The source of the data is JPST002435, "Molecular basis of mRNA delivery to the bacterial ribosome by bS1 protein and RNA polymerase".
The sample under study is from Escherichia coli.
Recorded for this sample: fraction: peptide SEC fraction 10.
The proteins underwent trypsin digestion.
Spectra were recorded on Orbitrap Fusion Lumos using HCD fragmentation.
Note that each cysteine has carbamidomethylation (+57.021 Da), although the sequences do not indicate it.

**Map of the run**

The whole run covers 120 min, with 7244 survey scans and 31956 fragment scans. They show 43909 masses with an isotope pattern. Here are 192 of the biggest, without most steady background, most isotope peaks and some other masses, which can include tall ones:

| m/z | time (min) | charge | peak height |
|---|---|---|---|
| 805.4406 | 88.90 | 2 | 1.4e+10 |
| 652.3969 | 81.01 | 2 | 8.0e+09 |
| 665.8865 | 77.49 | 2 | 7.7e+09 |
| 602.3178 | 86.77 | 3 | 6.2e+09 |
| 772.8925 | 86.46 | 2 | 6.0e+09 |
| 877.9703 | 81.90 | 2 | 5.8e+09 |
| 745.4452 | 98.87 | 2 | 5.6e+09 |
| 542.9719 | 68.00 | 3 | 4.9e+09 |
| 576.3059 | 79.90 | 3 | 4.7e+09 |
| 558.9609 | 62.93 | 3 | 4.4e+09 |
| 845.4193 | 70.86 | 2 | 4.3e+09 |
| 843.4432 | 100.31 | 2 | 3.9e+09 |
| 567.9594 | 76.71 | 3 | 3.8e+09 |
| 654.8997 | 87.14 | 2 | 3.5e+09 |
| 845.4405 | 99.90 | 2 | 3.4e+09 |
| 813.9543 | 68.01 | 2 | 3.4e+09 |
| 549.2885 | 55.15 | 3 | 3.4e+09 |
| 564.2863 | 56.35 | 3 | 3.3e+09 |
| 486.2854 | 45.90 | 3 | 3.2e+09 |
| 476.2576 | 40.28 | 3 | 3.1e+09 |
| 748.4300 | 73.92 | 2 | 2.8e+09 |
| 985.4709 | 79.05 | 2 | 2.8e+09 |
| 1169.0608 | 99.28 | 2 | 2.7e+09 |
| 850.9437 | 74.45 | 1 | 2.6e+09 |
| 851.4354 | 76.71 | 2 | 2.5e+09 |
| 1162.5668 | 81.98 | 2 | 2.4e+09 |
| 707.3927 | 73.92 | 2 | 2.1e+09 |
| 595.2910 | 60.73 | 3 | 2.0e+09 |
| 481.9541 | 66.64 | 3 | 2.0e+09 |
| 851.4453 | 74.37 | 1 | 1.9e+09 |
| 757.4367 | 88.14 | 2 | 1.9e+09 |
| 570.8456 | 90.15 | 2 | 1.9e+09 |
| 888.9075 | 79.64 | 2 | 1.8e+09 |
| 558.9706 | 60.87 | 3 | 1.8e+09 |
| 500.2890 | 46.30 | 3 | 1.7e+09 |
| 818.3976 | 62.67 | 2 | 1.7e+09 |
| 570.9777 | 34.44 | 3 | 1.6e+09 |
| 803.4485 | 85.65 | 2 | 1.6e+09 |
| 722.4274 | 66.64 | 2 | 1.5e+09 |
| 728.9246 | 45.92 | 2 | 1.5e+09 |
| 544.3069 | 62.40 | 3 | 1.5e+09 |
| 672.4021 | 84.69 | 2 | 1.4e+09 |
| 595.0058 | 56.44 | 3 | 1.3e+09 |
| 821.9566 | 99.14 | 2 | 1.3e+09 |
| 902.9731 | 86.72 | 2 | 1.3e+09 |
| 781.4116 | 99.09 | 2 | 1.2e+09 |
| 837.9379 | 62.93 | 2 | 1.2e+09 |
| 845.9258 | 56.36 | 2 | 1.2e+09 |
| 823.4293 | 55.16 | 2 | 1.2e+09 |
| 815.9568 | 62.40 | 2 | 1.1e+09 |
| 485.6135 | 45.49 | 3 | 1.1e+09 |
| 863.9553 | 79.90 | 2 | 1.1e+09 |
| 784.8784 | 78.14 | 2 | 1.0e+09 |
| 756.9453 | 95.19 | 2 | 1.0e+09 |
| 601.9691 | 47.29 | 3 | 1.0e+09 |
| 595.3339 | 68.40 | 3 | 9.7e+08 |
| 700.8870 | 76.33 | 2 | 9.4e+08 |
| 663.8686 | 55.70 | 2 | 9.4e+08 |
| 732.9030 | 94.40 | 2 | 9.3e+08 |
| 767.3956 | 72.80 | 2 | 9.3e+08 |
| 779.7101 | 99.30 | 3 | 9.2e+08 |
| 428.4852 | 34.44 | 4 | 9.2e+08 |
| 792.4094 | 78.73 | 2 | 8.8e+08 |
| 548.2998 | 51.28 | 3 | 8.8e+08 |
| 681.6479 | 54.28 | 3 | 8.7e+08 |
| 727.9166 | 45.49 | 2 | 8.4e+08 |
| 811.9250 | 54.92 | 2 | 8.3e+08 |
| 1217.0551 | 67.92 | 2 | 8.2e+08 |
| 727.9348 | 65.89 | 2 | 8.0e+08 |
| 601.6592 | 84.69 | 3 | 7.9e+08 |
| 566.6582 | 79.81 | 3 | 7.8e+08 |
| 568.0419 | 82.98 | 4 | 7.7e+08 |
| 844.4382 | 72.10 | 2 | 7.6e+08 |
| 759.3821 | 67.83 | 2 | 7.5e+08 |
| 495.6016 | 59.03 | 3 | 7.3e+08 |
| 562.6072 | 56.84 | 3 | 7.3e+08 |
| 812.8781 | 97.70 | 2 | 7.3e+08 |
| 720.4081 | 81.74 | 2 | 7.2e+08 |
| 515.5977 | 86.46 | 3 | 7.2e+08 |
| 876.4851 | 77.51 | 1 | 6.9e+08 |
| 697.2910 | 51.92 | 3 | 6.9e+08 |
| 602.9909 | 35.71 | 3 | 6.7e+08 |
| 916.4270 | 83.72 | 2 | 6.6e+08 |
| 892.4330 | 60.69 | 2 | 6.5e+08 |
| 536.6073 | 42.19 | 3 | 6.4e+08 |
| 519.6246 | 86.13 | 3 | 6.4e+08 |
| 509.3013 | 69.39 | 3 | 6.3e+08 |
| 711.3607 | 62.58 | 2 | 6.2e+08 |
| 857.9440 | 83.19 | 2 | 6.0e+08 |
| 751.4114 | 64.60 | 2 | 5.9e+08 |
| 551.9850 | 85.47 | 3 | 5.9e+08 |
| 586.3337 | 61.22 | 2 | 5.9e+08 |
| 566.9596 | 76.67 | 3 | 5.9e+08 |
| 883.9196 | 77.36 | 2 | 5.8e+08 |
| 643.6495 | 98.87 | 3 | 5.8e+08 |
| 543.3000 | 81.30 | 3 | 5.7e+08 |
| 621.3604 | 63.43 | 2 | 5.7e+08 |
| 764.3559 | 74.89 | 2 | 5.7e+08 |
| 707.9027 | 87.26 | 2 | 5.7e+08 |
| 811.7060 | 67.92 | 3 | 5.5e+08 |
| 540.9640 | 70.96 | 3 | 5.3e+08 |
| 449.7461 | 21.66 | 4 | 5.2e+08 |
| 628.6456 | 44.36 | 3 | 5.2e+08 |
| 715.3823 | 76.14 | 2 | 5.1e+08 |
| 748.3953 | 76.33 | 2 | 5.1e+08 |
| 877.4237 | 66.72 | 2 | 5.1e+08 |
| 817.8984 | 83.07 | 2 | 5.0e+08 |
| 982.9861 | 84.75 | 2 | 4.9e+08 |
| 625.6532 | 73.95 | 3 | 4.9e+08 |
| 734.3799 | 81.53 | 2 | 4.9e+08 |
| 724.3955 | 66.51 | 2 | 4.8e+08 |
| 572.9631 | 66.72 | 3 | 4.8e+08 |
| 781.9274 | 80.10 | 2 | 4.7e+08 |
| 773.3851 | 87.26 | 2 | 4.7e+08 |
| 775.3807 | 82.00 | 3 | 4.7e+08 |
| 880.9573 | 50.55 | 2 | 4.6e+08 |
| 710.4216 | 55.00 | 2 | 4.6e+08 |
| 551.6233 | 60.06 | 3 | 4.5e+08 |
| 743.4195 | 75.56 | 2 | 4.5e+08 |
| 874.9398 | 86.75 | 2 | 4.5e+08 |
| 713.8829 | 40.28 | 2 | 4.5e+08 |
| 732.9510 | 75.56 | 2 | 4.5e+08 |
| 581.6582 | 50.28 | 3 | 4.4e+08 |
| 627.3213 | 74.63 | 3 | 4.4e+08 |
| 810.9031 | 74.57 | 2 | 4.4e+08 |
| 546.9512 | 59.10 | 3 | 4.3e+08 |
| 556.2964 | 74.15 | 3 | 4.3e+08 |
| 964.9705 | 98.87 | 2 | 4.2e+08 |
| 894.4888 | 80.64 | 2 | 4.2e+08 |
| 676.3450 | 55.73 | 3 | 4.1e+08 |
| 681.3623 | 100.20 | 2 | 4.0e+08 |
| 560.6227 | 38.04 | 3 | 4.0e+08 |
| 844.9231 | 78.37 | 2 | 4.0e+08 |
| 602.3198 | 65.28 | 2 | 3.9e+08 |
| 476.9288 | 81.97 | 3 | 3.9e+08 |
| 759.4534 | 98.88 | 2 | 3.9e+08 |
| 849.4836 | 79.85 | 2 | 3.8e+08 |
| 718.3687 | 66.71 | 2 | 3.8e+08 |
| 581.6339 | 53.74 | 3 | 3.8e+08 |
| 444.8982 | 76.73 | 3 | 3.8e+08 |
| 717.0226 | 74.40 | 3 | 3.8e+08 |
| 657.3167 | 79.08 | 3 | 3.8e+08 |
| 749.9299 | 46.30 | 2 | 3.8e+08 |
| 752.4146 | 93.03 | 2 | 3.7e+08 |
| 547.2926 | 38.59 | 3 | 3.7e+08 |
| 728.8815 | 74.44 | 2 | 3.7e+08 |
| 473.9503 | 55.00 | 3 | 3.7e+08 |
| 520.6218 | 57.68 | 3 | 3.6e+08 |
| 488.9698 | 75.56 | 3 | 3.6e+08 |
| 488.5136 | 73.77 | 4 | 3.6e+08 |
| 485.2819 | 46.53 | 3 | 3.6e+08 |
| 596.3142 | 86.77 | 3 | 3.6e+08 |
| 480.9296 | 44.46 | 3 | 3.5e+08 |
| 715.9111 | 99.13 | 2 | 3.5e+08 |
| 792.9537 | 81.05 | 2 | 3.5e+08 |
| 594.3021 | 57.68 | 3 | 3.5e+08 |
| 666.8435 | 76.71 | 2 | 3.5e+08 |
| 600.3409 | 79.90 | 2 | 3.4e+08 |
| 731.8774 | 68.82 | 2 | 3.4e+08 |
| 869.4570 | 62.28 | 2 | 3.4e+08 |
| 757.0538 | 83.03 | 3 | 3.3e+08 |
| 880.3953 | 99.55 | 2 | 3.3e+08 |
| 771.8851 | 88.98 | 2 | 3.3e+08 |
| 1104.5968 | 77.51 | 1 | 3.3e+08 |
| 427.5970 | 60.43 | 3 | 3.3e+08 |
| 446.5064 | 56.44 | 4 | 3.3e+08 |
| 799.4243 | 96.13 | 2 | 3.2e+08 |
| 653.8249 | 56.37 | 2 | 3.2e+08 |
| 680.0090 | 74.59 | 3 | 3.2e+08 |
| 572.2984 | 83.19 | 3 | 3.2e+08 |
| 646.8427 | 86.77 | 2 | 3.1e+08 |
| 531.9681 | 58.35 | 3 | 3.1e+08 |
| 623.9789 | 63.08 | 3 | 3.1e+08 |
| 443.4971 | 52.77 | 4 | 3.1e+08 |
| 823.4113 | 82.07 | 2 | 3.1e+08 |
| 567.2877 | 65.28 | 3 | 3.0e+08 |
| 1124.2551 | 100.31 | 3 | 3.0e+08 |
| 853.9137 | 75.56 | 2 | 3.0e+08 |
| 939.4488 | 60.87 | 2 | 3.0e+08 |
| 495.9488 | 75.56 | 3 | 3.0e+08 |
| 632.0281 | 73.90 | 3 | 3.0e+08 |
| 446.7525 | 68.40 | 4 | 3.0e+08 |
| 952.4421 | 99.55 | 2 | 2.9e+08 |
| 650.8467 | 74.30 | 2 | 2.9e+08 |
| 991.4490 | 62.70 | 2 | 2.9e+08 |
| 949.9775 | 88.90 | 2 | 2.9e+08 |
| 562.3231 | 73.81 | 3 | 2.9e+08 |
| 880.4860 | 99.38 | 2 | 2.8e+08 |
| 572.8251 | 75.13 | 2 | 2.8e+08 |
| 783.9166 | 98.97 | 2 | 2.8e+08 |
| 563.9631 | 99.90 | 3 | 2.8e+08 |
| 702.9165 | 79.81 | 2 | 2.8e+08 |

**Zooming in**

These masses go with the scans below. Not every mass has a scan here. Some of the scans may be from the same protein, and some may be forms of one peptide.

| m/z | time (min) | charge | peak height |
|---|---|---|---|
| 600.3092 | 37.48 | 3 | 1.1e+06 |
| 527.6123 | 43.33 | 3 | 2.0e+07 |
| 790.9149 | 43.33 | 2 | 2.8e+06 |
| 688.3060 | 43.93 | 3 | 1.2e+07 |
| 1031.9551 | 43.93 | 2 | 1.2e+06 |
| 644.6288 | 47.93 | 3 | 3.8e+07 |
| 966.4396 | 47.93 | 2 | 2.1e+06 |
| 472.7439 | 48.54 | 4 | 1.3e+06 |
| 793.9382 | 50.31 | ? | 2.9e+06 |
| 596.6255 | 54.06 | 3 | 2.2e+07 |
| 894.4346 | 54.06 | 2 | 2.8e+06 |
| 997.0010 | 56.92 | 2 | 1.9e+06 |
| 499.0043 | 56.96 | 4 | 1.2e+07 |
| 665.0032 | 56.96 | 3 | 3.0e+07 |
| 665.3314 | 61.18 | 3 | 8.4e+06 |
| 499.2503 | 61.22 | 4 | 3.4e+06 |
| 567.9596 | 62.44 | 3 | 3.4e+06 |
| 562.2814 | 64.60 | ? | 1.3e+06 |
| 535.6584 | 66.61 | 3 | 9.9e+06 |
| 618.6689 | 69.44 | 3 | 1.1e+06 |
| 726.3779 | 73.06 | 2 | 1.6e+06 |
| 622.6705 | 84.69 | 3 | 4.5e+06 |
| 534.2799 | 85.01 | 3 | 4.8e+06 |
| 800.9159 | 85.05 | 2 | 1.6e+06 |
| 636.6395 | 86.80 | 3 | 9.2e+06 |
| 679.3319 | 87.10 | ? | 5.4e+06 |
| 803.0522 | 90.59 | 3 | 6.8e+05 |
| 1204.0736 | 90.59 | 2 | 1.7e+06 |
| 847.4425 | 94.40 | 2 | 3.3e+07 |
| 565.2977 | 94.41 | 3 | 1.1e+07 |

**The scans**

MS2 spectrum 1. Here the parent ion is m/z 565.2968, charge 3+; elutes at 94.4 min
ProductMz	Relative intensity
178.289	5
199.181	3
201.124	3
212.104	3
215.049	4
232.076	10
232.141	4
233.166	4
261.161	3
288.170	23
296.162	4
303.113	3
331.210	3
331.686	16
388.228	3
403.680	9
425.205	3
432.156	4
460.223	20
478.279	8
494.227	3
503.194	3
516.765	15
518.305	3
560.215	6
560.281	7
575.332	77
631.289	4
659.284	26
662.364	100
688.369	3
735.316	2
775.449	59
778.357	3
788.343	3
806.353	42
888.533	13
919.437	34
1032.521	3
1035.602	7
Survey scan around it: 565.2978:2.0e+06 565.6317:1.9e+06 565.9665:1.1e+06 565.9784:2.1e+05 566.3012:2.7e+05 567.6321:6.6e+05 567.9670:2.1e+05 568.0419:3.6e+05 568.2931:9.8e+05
Annotated peaks: {"IS internal": 201.124, "b2": 232.076, "y2": 232.141, "FL-CO internal": 233.166, "FL internal": 261.161, "y5++": 288.170, "b3": 303.113, "y3": 331.210, "y6++": 331.686, "y7++": 388.228, "b4": 432.156, "y4": 478.279, "b5": 503.194, "y9++": 518.305, "b6": 560.215, "y5": 575.332, "a7": 631.289, "b7": 659.284, "y6": 662.364, "y7": 775.449, "a8": 778.357, "b8-H2O": 788.343, "b8": 806.353, "y8": 888.533, "b9": 919.437, "b10": 1032.521, "y9": 1035.602}
Putative peptide: ACAEAGVFLISPFVGR
Estimated probability: 0.99
Alternatives: none found
Source protein: Transaldolase B (talB, P0A871) (or a close relative)

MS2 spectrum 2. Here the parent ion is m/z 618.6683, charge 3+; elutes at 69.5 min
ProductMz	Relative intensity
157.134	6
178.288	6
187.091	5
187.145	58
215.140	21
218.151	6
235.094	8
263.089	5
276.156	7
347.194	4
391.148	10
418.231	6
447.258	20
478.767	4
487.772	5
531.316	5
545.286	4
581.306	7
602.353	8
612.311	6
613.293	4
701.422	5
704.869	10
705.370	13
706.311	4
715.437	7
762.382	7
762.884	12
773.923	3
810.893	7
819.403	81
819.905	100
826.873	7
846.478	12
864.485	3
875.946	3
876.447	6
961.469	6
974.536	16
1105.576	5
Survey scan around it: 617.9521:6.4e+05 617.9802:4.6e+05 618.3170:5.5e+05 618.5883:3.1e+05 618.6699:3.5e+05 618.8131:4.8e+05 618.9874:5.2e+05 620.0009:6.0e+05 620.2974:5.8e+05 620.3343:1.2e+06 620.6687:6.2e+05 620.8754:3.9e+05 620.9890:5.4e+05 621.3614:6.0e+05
Annotated peaks: no ion series assigned
Putative peptide: unassigned

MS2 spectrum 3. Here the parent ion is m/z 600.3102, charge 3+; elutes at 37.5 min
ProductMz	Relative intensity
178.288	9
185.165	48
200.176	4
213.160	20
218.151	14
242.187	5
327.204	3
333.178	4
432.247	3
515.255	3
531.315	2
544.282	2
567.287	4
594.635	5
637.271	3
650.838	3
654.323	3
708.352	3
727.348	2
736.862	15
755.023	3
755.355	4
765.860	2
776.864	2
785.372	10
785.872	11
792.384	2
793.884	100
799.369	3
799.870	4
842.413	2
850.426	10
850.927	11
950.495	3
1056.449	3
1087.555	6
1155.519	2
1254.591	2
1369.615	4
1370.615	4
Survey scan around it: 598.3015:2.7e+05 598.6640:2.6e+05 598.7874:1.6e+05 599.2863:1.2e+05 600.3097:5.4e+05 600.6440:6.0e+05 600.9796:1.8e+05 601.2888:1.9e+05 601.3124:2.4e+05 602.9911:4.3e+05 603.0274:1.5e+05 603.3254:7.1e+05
Annotated peaks: {"a2": 185.165, "b2": 213.160, "y2": 218.151, "b3": 327.204, "y3": 333.178, "y4": 432.247, "y5": 531.315, "y9++": 544.282, "y15+++": 567.287, "precursor-NH3+++": 594.635, "y11++": 650.838, "y12++": 708.352, "y13++": 736.862, "y14-NH3++": 785.372, "y14-NH3++ isotope": 785.872, "y14++": 793.884, "y15++": 850.426, "y15++ isotope": 850.927, "y8": 950.495, "y9": 1087.555}
Putative peptide: VINGDNVHQQYVVDAK
Estimated probability: 0.99
Alternatives: none found
Source protein: UDP-N-acetyl-D-mannosamine dehydrogenase (wecC, P67066)

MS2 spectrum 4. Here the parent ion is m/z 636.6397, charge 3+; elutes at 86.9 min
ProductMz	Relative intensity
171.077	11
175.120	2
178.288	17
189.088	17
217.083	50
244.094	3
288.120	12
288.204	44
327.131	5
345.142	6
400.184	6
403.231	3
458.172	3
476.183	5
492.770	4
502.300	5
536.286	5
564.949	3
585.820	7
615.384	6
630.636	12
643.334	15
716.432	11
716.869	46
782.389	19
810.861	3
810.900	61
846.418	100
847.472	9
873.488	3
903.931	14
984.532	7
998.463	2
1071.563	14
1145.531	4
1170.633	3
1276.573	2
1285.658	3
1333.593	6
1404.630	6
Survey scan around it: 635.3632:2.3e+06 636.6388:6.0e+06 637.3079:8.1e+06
Annotated peaks: {"y1": 175.120, "a2": 189.088, "b2": 217.083, "DAG internal": 244.094, "b3": 288.120, "y2": 288.204, "b4-H2O": 327.131, "b4": 345.142, "y3": 403.231, "b5-H2O": 458.172, "b5": 476.183, "y8++": 492.770, "y4": 502.300, "y9++": 536.286, "y10++": 585.820, "y5": 615.384, "precursor-H2O+++": 630.636, "y11++": 643.334, "y6": 716.432, "y12++": 716.869, "y13++": 782.389, "b15++": 810.861, "y14++": 810.900, "y15++": 846.418, "y7": 847.472, "y16++": 903.931, "y8": 984.532, "y9": 1071.563, "y10": 1170.633, "y11": 1285.658}
Putative peptide: TDAGMFDVSHMTIVDLR
Estimated probability: 0.99
Alternatives: none found
Source protein: Aminomethyltransferase (gcvT, P27248)

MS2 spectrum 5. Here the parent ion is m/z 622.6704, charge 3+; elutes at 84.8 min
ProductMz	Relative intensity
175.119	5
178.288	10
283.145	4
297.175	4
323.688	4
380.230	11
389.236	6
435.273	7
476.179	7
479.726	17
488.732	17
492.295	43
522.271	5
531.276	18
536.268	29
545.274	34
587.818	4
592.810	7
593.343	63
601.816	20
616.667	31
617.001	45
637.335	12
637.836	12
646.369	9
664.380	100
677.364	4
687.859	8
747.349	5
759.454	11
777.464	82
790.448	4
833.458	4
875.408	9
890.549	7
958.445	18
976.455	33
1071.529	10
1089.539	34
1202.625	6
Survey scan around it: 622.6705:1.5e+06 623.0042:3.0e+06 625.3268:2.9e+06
Annotated peaks: {"y1": 175.119, "a2": 283.145, "y5++": 297.175, "y6-H2O++": 323.688, "y7-H2O++": 380.230, "y7++": 389.236, "y3": 435.273, "b8-H2O++": 479.726, "b8++": 488.732, "y4": 492.295, "b9-H2O++": 536.268, "b9++": 545.274, "b10-H2O++": 592.810, "y5": 593.343, "b10++": 601.816, "precursor-H2O+++": 616.667, "precursor-NH3+++": 617.001, "b11++": 637.335, "b11++ isotope": 637.836, "y6-H2O": 646.369, "y6": 664.380, "b12++": 687.859, "b6": 747.349, "y7-H2O": 759.454, "y7": 777.464, "b7": 875.408, "y8": 890.549, "b8-H2O": 958.445, "b8": 976.455, "b9-H2O": 1071.529, "b9": 1089.539, "b10": 1202.625}
Putative peptide: FYGHLEQTLLATGFIR
Estimated probability: 0.99
Alternatives: none found
Source protein: tRNA (cytidine/uridine-2'-O-)-methyltransferase TrmJ (trmJ, Q8XA83)

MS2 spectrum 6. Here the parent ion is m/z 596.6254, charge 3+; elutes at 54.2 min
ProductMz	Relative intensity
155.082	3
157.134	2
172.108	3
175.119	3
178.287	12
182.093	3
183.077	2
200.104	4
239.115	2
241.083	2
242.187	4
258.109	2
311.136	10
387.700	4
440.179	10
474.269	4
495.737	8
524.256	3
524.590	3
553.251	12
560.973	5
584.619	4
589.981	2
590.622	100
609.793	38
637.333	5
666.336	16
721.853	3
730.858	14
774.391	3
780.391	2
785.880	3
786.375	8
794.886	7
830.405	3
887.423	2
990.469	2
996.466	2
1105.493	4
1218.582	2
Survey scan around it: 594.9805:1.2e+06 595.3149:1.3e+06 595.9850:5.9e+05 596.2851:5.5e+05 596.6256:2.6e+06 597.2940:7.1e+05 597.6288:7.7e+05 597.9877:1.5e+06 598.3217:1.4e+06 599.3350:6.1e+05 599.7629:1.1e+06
Annotated peaks: {"a2": 172.108, "y1": 175.119, "b2-H2O": 182.093, "b2-NH3": 183.077, "b2": 200.104, "QE internal": 258.109, "b3-NH3": 311.136, "y6++": 387.700, "b4-NH3": 440.179, "y4": 474.269, "y8++": 495.737, "y9++": 553.251, "precursor-H2O+++": 590.622, "y10++": 609.793, "y5": 637.333, "y11++": 666.336, "y12-H2O++": 721.853, "y12++": 730.858, "y6": 774.391, "b7-H2O": 780.391, "y13-H2O++": 785.880, "y13-NH3++": 786.375, "y13++": 794.886, "y14++": 830.405, "y8": 990.469, "b9-H2O": 996.466, "y9": 1105.493, "y10": 1218.582}
Putative peptide: QAQEILDTDHYGLER
Estimated probability: 0.99
Alternatives: none found
Source protein: Lon protease (lon, P0A9M0)

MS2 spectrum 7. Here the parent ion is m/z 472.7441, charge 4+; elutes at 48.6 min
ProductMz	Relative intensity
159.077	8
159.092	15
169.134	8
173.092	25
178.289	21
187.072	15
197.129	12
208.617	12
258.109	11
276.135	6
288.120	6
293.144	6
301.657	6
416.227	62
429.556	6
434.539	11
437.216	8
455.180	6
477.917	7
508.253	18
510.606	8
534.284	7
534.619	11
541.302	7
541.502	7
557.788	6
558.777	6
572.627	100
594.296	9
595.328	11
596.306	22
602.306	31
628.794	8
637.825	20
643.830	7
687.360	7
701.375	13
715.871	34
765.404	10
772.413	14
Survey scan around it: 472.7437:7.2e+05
Annotated peaks: {"AD-CO internal": 159.077, "immonium W": 159.092, "b2": 173.092, "AD internal": 187.072, "y4++": 208.617, "ADA internal": 258.109, "b3": 288.120, "y5-NH3++": 293.144, "y5++": 301.657, "y4": 416.227, "b13+++": 429.556, "EVHA internal": 437.216, "y14+++": 510.606, "y15+++": 534.284, "y15+++ isotope": 534.619, "b11++": 558.777, "y16+++": 572.627, "b12++": 594.296, "y17+++": 596.306, "y5": 602.306, "y11++": 637.825, "b13++": 643.830, "y12++": 687.360, "y6": 701.375, "y13++": 715.871, "y14++": 765.404, "y7": 772.413}
Putative peptide: TADAVGVHEVHAVWPGSR
Estimated probability: 0.99
Alternatives: none found
Source protein: tRNA (guanosine(18)-2'-O)-methyltransferase (trmH, P0AGJ3)

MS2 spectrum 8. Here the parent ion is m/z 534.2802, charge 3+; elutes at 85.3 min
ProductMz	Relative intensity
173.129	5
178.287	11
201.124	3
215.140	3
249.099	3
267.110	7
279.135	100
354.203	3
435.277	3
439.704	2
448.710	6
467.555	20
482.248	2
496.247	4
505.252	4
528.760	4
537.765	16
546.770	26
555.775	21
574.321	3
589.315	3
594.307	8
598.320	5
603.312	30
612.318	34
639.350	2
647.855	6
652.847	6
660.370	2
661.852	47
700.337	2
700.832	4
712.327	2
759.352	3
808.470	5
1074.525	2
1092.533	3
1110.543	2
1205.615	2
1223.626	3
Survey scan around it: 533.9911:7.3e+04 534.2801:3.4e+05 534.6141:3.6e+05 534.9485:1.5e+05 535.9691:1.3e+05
Annotated peaks: {"TL internal": 215.140, "b2-H2O": 249.099, "b2": 267.110, "y2": 279.135, "b7-H2O++": 439.704, "b7++": 448.710, "b8-H2O++": 496.247, "b8++": 505.252, "b9-H2O++": 546.770, "b9++": 555.775, "y5-H2O": 574.321, "b10-H2O++": 603.312, "b10++": 612.318, "b11-H2O++": 652.847, "b11++": 661.852, "b6": 759.352, "b9-H2O": 1092.533, "b9": 1110.543, "b10-H2O": 1205.615, "b10": 1223.626}
Putative peptide: EHTLFMHLTLVPY
Estimated probability: 0.99
Alternatives: none found
Source protein: CTP synthase (pyrG, P0A7E7)

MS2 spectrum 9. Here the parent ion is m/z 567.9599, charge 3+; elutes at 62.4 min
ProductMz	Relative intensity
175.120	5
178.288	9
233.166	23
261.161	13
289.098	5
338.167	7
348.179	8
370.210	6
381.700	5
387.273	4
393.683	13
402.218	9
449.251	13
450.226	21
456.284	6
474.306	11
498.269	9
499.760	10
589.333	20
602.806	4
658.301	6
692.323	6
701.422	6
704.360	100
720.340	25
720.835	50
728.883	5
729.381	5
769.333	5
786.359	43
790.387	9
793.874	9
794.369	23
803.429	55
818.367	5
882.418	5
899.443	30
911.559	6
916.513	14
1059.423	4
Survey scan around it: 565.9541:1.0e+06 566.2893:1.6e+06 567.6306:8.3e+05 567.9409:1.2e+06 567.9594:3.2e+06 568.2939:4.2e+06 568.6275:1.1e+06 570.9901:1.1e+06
Annotated peaks: {"y1": 175.120, "QC internal": 289.098, "b4": 370.210, "y3": 387.273, "y7++": 402.218, "y4": 474.306, "b5": 498.269, "y5": 589.333, "y10++": 602.806, "b6": 658.301, "y6": 704.360, "b7-NH3": 769.333, "b7": 786.359, "y7": 803.429, "b8-NH3": 882.418, "b8": 899.443, "y8": 916.513}
Putative peptide: LGAQQCQLVDDSLVR
Estimated probability: 0.99
Alternatives: none found
Source protein: CTP synthase (pyrG, P0A7E7)

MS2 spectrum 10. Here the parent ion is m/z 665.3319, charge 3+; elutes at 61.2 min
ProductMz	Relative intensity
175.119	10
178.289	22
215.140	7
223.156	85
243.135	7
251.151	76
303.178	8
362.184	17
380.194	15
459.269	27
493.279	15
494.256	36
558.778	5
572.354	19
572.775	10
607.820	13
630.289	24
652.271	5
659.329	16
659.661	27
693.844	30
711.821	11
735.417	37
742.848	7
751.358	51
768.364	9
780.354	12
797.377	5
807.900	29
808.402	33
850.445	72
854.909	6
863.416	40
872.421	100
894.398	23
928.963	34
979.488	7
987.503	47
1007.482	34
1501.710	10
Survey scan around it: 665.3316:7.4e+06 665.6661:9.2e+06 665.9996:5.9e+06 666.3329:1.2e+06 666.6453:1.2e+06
Annotated peaks: {"y1": 175.119, "IE-CO internal": 215.140, "a2": 223.156, "IE internal": 243.135, "b2": 251.151, "y2": 303.178, "b3-H2O": 362.184, "b3": 380.194, "y4": 459.269, "b4": 493.279, "y8++": 494.256, "y5": 572.354, "b10++": 572.775, "y10++": 607.820, "b11++": 630.289, "precursor-H2O+++": 659.329, "precursor-NH3+++": 659.661, "y12++": 693.844, "b12++": 711.821, "y6": 735.417, "y13-NH3++": 742.848, "y13++": 751.358, "b13++": 768.364, "b7": 780.354, "y14++": 807.900, "y14++ isotope": 808.402, "y7": 850.445, "y15-H2O++": 863.416, "y15++": 872.421, "b8": 894.398, "y16++": 928.963, "a9": 979.488, "y8": 987.503, "b9": 1007.482, "y13": 1501.710}
Putative peptide: HIEIN(deam)GDNLHDYLGVQR
Estimated probability: 0.99
Alternatives: none found
Source protein: Lon protease (lon, P0A9M0)

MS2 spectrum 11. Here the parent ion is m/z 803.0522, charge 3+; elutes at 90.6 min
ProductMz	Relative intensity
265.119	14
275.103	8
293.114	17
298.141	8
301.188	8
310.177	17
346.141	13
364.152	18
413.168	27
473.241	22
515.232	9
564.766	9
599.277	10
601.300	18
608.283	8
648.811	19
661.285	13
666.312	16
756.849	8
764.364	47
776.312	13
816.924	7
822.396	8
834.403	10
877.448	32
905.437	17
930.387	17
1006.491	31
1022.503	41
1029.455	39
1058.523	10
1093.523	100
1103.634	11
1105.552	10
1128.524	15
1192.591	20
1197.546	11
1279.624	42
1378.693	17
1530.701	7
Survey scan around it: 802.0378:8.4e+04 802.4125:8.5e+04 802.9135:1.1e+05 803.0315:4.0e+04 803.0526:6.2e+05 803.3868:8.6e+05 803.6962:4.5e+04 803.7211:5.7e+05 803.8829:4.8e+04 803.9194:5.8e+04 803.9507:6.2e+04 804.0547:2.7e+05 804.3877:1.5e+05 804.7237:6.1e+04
Annotated peaks: {"a2": 265.119, "b2-H2O": 275.103, "b2": 293.114, "PAE internal": 298.141, "y2": 310.177, "b3-H2O": 346.141, "b3": 364.152, "PAED internal": 413.168, "y3": 473.241, "y4": 601.300, "b6": 661.285, "y5": 764.364, "b7": 776.312, "y6": 877.448, "b9": 930.387, "y7": 1006.491, "y18++": 1022.503, "b10": 1029.455, "y8": 1093.523, "b11": 1128.524, "y9": 1192.591, "b12-H2O": 1197.546, "y10": 1279.624, "y11": 1378.693, "b15": 1530.701}
Putative peptide: EYAPAEDPGVVSVSEIYQYYK
Estimated probability: 0.99
Alternatives: none found
Source protein: Transaldolase B (talB, P0A871)

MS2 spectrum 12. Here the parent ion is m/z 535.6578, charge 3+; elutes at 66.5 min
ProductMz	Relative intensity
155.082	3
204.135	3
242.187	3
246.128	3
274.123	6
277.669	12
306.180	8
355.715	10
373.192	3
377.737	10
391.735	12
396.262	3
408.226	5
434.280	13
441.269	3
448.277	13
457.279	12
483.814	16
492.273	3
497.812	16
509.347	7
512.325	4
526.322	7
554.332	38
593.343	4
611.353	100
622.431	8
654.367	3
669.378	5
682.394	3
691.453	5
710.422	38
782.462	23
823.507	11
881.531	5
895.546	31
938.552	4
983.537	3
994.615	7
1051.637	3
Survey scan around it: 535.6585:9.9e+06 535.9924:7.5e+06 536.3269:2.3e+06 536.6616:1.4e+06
Annotated peaks: {"GP internal": 155.082, "y2": 204.135, "b2": 242.187, "LC-CO internal": 246.128, "LC internal": 274.123, "y6++": 277.669, "y7++": 306.180, "y8++": 355.715, "CLV internal": 373.192, "b7++": 391.735, "b4": 396.262, "PPGVG internal": 408.226, "b8++": 448.277, "y5": 457.279, "y10++": 492.273, "b9++": 497.812, "b5": 509.347, "b10++": 526.322, "y6": 554.332, "y7": 611.353, "b6": 622.431, "y14++": 682.394, "y8": 710.422, "b7": 782.462, "y9": 823.507, "b8": 895.546, "y10": 983.537, "b9": 994.615, "b10": 1051.637}
Putative peptide: IKGPILCLVGPPGVGK
Estimated probability: 0.99
Alternatives: none found
Source protein: Lon protease (lon, P0A9M0)

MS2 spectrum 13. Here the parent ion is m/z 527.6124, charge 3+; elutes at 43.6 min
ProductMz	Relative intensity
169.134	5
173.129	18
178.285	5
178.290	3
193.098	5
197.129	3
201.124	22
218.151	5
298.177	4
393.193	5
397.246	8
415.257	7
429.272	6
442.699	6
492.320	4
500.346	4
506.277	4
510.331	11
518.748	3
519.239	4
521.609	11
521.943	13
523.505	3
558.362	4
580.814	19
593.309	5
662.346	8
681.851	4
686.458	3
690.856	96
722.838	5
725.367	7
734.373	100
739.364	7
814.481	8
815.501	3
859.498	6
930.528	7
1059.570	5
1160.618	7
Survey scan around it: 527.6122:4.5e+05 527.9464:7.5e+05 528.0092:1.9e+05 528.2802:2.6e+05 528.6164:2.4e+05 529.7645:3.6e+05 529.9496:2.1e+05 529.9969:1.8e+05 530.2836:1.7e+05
Annotated peaks: {"a2": 173.129, "b2": 201.124, "y2": 218.151, "precursor-H2O+++": 521.609, "precursor-H2O+++ isotope": 521.943, "y5": 558.362, "y10++": 580.814, "y11++": 662.346, "y12-H2O++": 681.851, "y6": 686.458, "y12++": 690.856, "y13-H2O++": 725.367, "y13++": 734.373, "y7": 815.501, "y8": 930.528, "y9": 1059.570, "y10": 1160.618}
Putative peptide: LSGYTEDEKLNIAK
Estimated probability: 0.99
Alternatives: none found
Source protein: Lon protease (lon, P0A9M0)

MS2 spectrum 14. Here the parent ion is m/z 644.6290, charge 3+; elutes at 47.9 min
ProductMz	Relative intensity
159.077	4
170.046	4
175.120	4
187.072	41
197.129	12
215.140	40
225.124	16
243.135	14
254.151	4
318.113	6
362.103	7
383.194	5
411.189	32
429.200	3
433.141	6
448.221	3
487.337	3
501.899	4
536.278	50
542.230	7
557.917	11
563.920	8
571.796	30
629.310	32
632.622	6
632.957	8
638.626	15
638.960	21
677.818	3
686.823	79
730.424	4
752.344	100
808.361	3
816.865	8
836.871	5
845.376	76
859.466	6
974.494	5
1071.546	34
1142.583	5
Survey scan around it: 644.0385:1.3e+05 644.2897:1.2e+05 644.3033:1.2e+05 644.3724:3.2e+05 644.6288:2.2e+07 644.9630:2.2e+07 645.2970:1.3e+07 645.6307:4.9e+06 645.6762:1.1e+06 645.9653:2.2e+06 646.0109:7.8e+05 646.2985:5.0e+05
Annotated peaks: {"GE-CO internal": 159.077, "y1": 175.120, "GE internal": 187.072, "a2": 215.140, "b2-H2O": 225.124, "b2": 243.135, "GEM internal": 318.113, "MDD internal": 362.103, "b4-H2O": 411.189, "b4": 429.200, "GEMD internal": 433.141, "y4": 487.337, "y9++": 536.278, "b5-H2O": 542.230, "y15+++": 563.920, "y10++": 571.796, "y11++": 629.310, "precursor-H2O+++": 638.626, "precursor-NH3+++": 638.960, "y12-H2O++": 677.818, "y12++": 686.823, "y6": 730.424, "y13++": 752.344, "y14++": 816.865, "y15-NH3++": 836.871, "y15++": 845.376, "y7": 859.466, "y8": 974.494, "y9": 1071.546, "y10": 1142.583}
Putative peptide: ELGEMDDAPDENEALKR
Estimated probability: 0.99
Alternatives: none found
Source protein: Lon protease (lon, P0A9M0)

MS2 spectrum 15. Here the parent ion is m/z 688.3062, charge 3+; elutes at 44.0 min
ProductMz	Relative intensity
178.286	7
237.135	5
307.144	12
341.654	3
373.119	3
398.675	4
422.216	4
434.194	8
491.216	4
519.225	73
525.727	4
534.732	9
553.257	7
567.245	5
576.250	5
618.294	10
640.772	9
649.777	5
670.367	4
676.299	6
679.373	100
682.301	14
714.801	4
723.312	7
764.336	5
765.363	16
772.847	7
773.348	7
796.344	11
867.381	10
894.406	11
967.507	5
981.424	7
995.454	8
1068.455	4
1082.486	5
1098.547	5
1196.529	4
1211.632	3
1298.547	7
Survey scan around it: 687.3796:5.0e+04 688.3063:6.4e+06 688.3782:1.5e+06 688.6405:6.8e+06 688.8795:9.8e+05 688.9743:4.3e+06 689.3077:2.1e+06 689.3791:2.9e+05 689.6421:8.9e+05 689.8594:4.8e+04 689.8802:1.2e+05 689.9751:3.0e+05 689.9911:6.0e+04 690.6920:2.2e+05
Annotated peaks: {"b2": 237.135, "y2": 307.144, "b6++": 341.654, "PDC internal": 373.119, "b7++": 398.675, "b4": 422.216, "b8++": 434.194, "b9++": 491.216, "y4": 519.225, "b10-H2O++": 525.727, "b10++": 534.732, "b5": 553.257, "b11-H2O++": 576.250, "y5": 618.294, "b12-H2O++": 640.772, "b12++": 649.777, "b6": 682.301, "b13-NH3++": 714.801, "b13++": 723.312, "b14-NH3++": 764.336, "y6": 765.363, "b14++": 772.847, "b14++ isotope": 773.348, "b7": 796.344, "b8": 867.381, "y7": 894.406, "b9": 981.424, "y8": 995.454, "b10": 1068.455, "y9": 1082.486, "y10": 1196.529, "b12": 1298.547}
Putative peptide: HVANMENANSTEFVPDCK
Estimated probability: 0.99
Alternatives: none found
Source protein: CTP synthase (pyrG, P0A7E7)

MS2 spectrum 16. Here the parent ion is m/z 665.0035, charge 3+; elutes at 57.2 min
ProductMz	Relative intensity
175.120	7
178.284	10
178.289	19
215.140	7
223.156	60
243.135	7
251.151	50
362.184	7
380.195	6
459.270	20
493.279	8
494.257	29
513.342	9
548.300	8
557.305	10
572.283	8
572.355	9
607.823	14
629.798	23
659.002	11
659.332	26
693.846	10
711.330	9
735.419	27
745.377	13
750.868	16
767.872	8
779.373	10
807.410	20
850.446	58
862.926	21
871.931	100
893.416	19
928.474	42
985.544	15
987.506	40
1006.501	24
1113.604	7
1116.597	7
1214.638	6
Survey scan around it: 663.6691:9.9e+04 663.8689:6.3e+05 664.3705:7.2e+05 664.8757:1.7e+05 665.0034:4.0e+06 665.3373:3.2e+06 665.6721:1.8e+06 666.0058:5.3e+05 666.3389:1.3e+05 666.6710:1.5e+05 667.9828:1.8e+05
Against scan 10, the neutral mass is about 0.99 Da lighter. The peaks in common include that scan's y4, y5, y6, y7, y8, y8++, y10++ and y12++. Moved by the same mass, divided by the ion's charge: that scan's b7 to 779.373, b8 to 893.416, b9 to 1006.501, b10++ to 572.283, b11++ to 629.798.
Annotated peaks: {"y1": 175.120, "IE-CO internal": 215.140, "a2": 223.156, "IE internal": 243.135, "b2": 251.151, "b3-H2O": 362.184, "b3": 380.195, "y4": 459.270, "b4": 493.279, "y8++": 494.257, "b10++": 572.283, "y5": 572.355, "y10++": 607.823, "b11++": 629.798, "precursor-H2O+++": 659.002, "precursor-NH3+++": 659.332, "y12++": 693.846, "b12++": 711.330, "y6": 735.419, "y13++": 750.868, "b13++": 767.872, "b7": 779.373, "y14++": 807.410, "y7": 850.446, "y15-H2O++": 862.926, "y15++": 871.931, "b8": 893.416, "y16++": 928.474, "y8": 987.506, "b9": 1006.501, "y10": 1214.638}
Putative peptide: HIEINGDNLHDYLGVQR
Estimated probability: 0.99
Alternatives: none found
Source protein: Lon protease (lon, P0A9M0)

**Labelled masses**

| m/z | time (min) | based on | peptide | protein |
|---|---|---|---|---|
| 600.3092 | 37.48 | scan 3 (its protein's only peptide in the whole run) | VINGDNVHQQYVVDAK | wecC (rests on one peptide) |
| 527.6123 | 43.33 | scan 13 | LSGYTEDEKLNIAK | lon |
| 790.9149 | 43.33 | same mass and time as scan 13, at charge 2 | LSGYTEDEKLNIAK | lon |
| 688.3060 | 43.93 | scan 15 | HVANMENANSTEFVPDCK | pyrG |
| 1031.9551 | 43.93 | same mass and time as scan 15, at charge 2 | HVANMENANSTEFVPDCK | pyrG |
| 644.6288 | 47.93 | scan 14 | ELGEMDDAPDENEALKR | lon |
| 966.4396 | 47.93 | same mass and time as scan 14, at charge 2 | ELGEMDDAPDENEALKR | lon |
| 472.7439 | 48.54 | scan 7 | TADAVGVHEVHAVWPGSR | trmH |
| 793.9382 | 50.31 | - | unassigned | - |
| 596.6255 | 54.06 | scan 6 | QAQEILDTDHYGLER | lon |
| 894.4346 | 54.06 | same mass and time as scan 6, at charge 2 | QAQEILDTDHYGLER | lon |
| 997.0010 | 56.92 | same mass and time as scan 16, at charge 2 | HIEINGDNLHDYLGVQR | lon |
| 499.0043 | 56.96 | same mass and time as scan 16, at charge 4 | HIEINGDNLHDYLGVQR | lon |
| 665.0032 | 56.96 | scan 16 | HIEINGDNLHDYLGVQR | lon |
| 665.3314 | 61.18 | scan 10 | HIEIN(deam)GDNLHDYLGVQR | lon |
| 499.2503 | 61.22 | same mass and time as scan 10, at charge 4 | HIEIN(deam)GDNLHDYLGVQR | lon |
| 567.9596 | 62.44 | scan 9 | LGAQQCQLVDDSLVR | pyrG |
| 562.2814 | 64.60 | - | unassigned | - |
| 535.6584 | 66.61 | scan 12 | IKGPILCLVGPPGVGK | lon |
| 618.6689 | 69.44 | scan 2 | unassigned | - |
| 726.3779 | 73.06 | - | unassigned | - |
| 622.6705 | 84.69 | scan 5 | FYGHLEQTLLATGFIR | trmJ |
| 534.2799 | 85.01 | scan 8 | EHTLFMHLTLVPY | pyrG |
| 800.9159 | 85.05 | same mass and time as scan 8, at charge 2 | EHTLFMHLTLVPY | pyrG |
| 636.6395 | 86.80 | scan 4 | TDAGMFDVSHMTIVDLR | gcvT |
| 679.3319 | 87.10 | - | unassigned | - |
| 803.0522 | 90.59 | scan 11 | EYAPAEDPGVVSVSEIYQYYK | talB |
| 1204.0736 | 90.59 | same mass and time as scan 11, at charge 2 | EYAPAEDPGVVSVSEIYQYYK | talB |
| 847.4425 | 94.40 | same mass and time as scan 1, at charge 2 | ACAEAGVFLISPFVGR | talB (or a close relative) |
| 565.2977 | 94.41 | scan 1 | ACAEAGVFLISPFVGR | talB (or a close relative) |

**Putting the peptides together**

- Scans 1 and 11: 2 peptides of Transaldolase B (talB, P0A871). These scans cover residues 166-181 and 194-214 of its 317 residues. 1 of the peptides could also come from a close relative.
- Scans 6, 10, 12, 13, 14 and 16: 5 peptides of Lon protease (lon, P0A9M0). These scans cover residues 240-256, 315-329, 347-362, 490-503 and 567-583 of its 784 residues.
- Scans 8, 9 and 15: 3 peptides of CTP synthase (pyrG, P0A7E7). These scans cover residues 167-179, 392-409 and 441-455 of its 545 residues.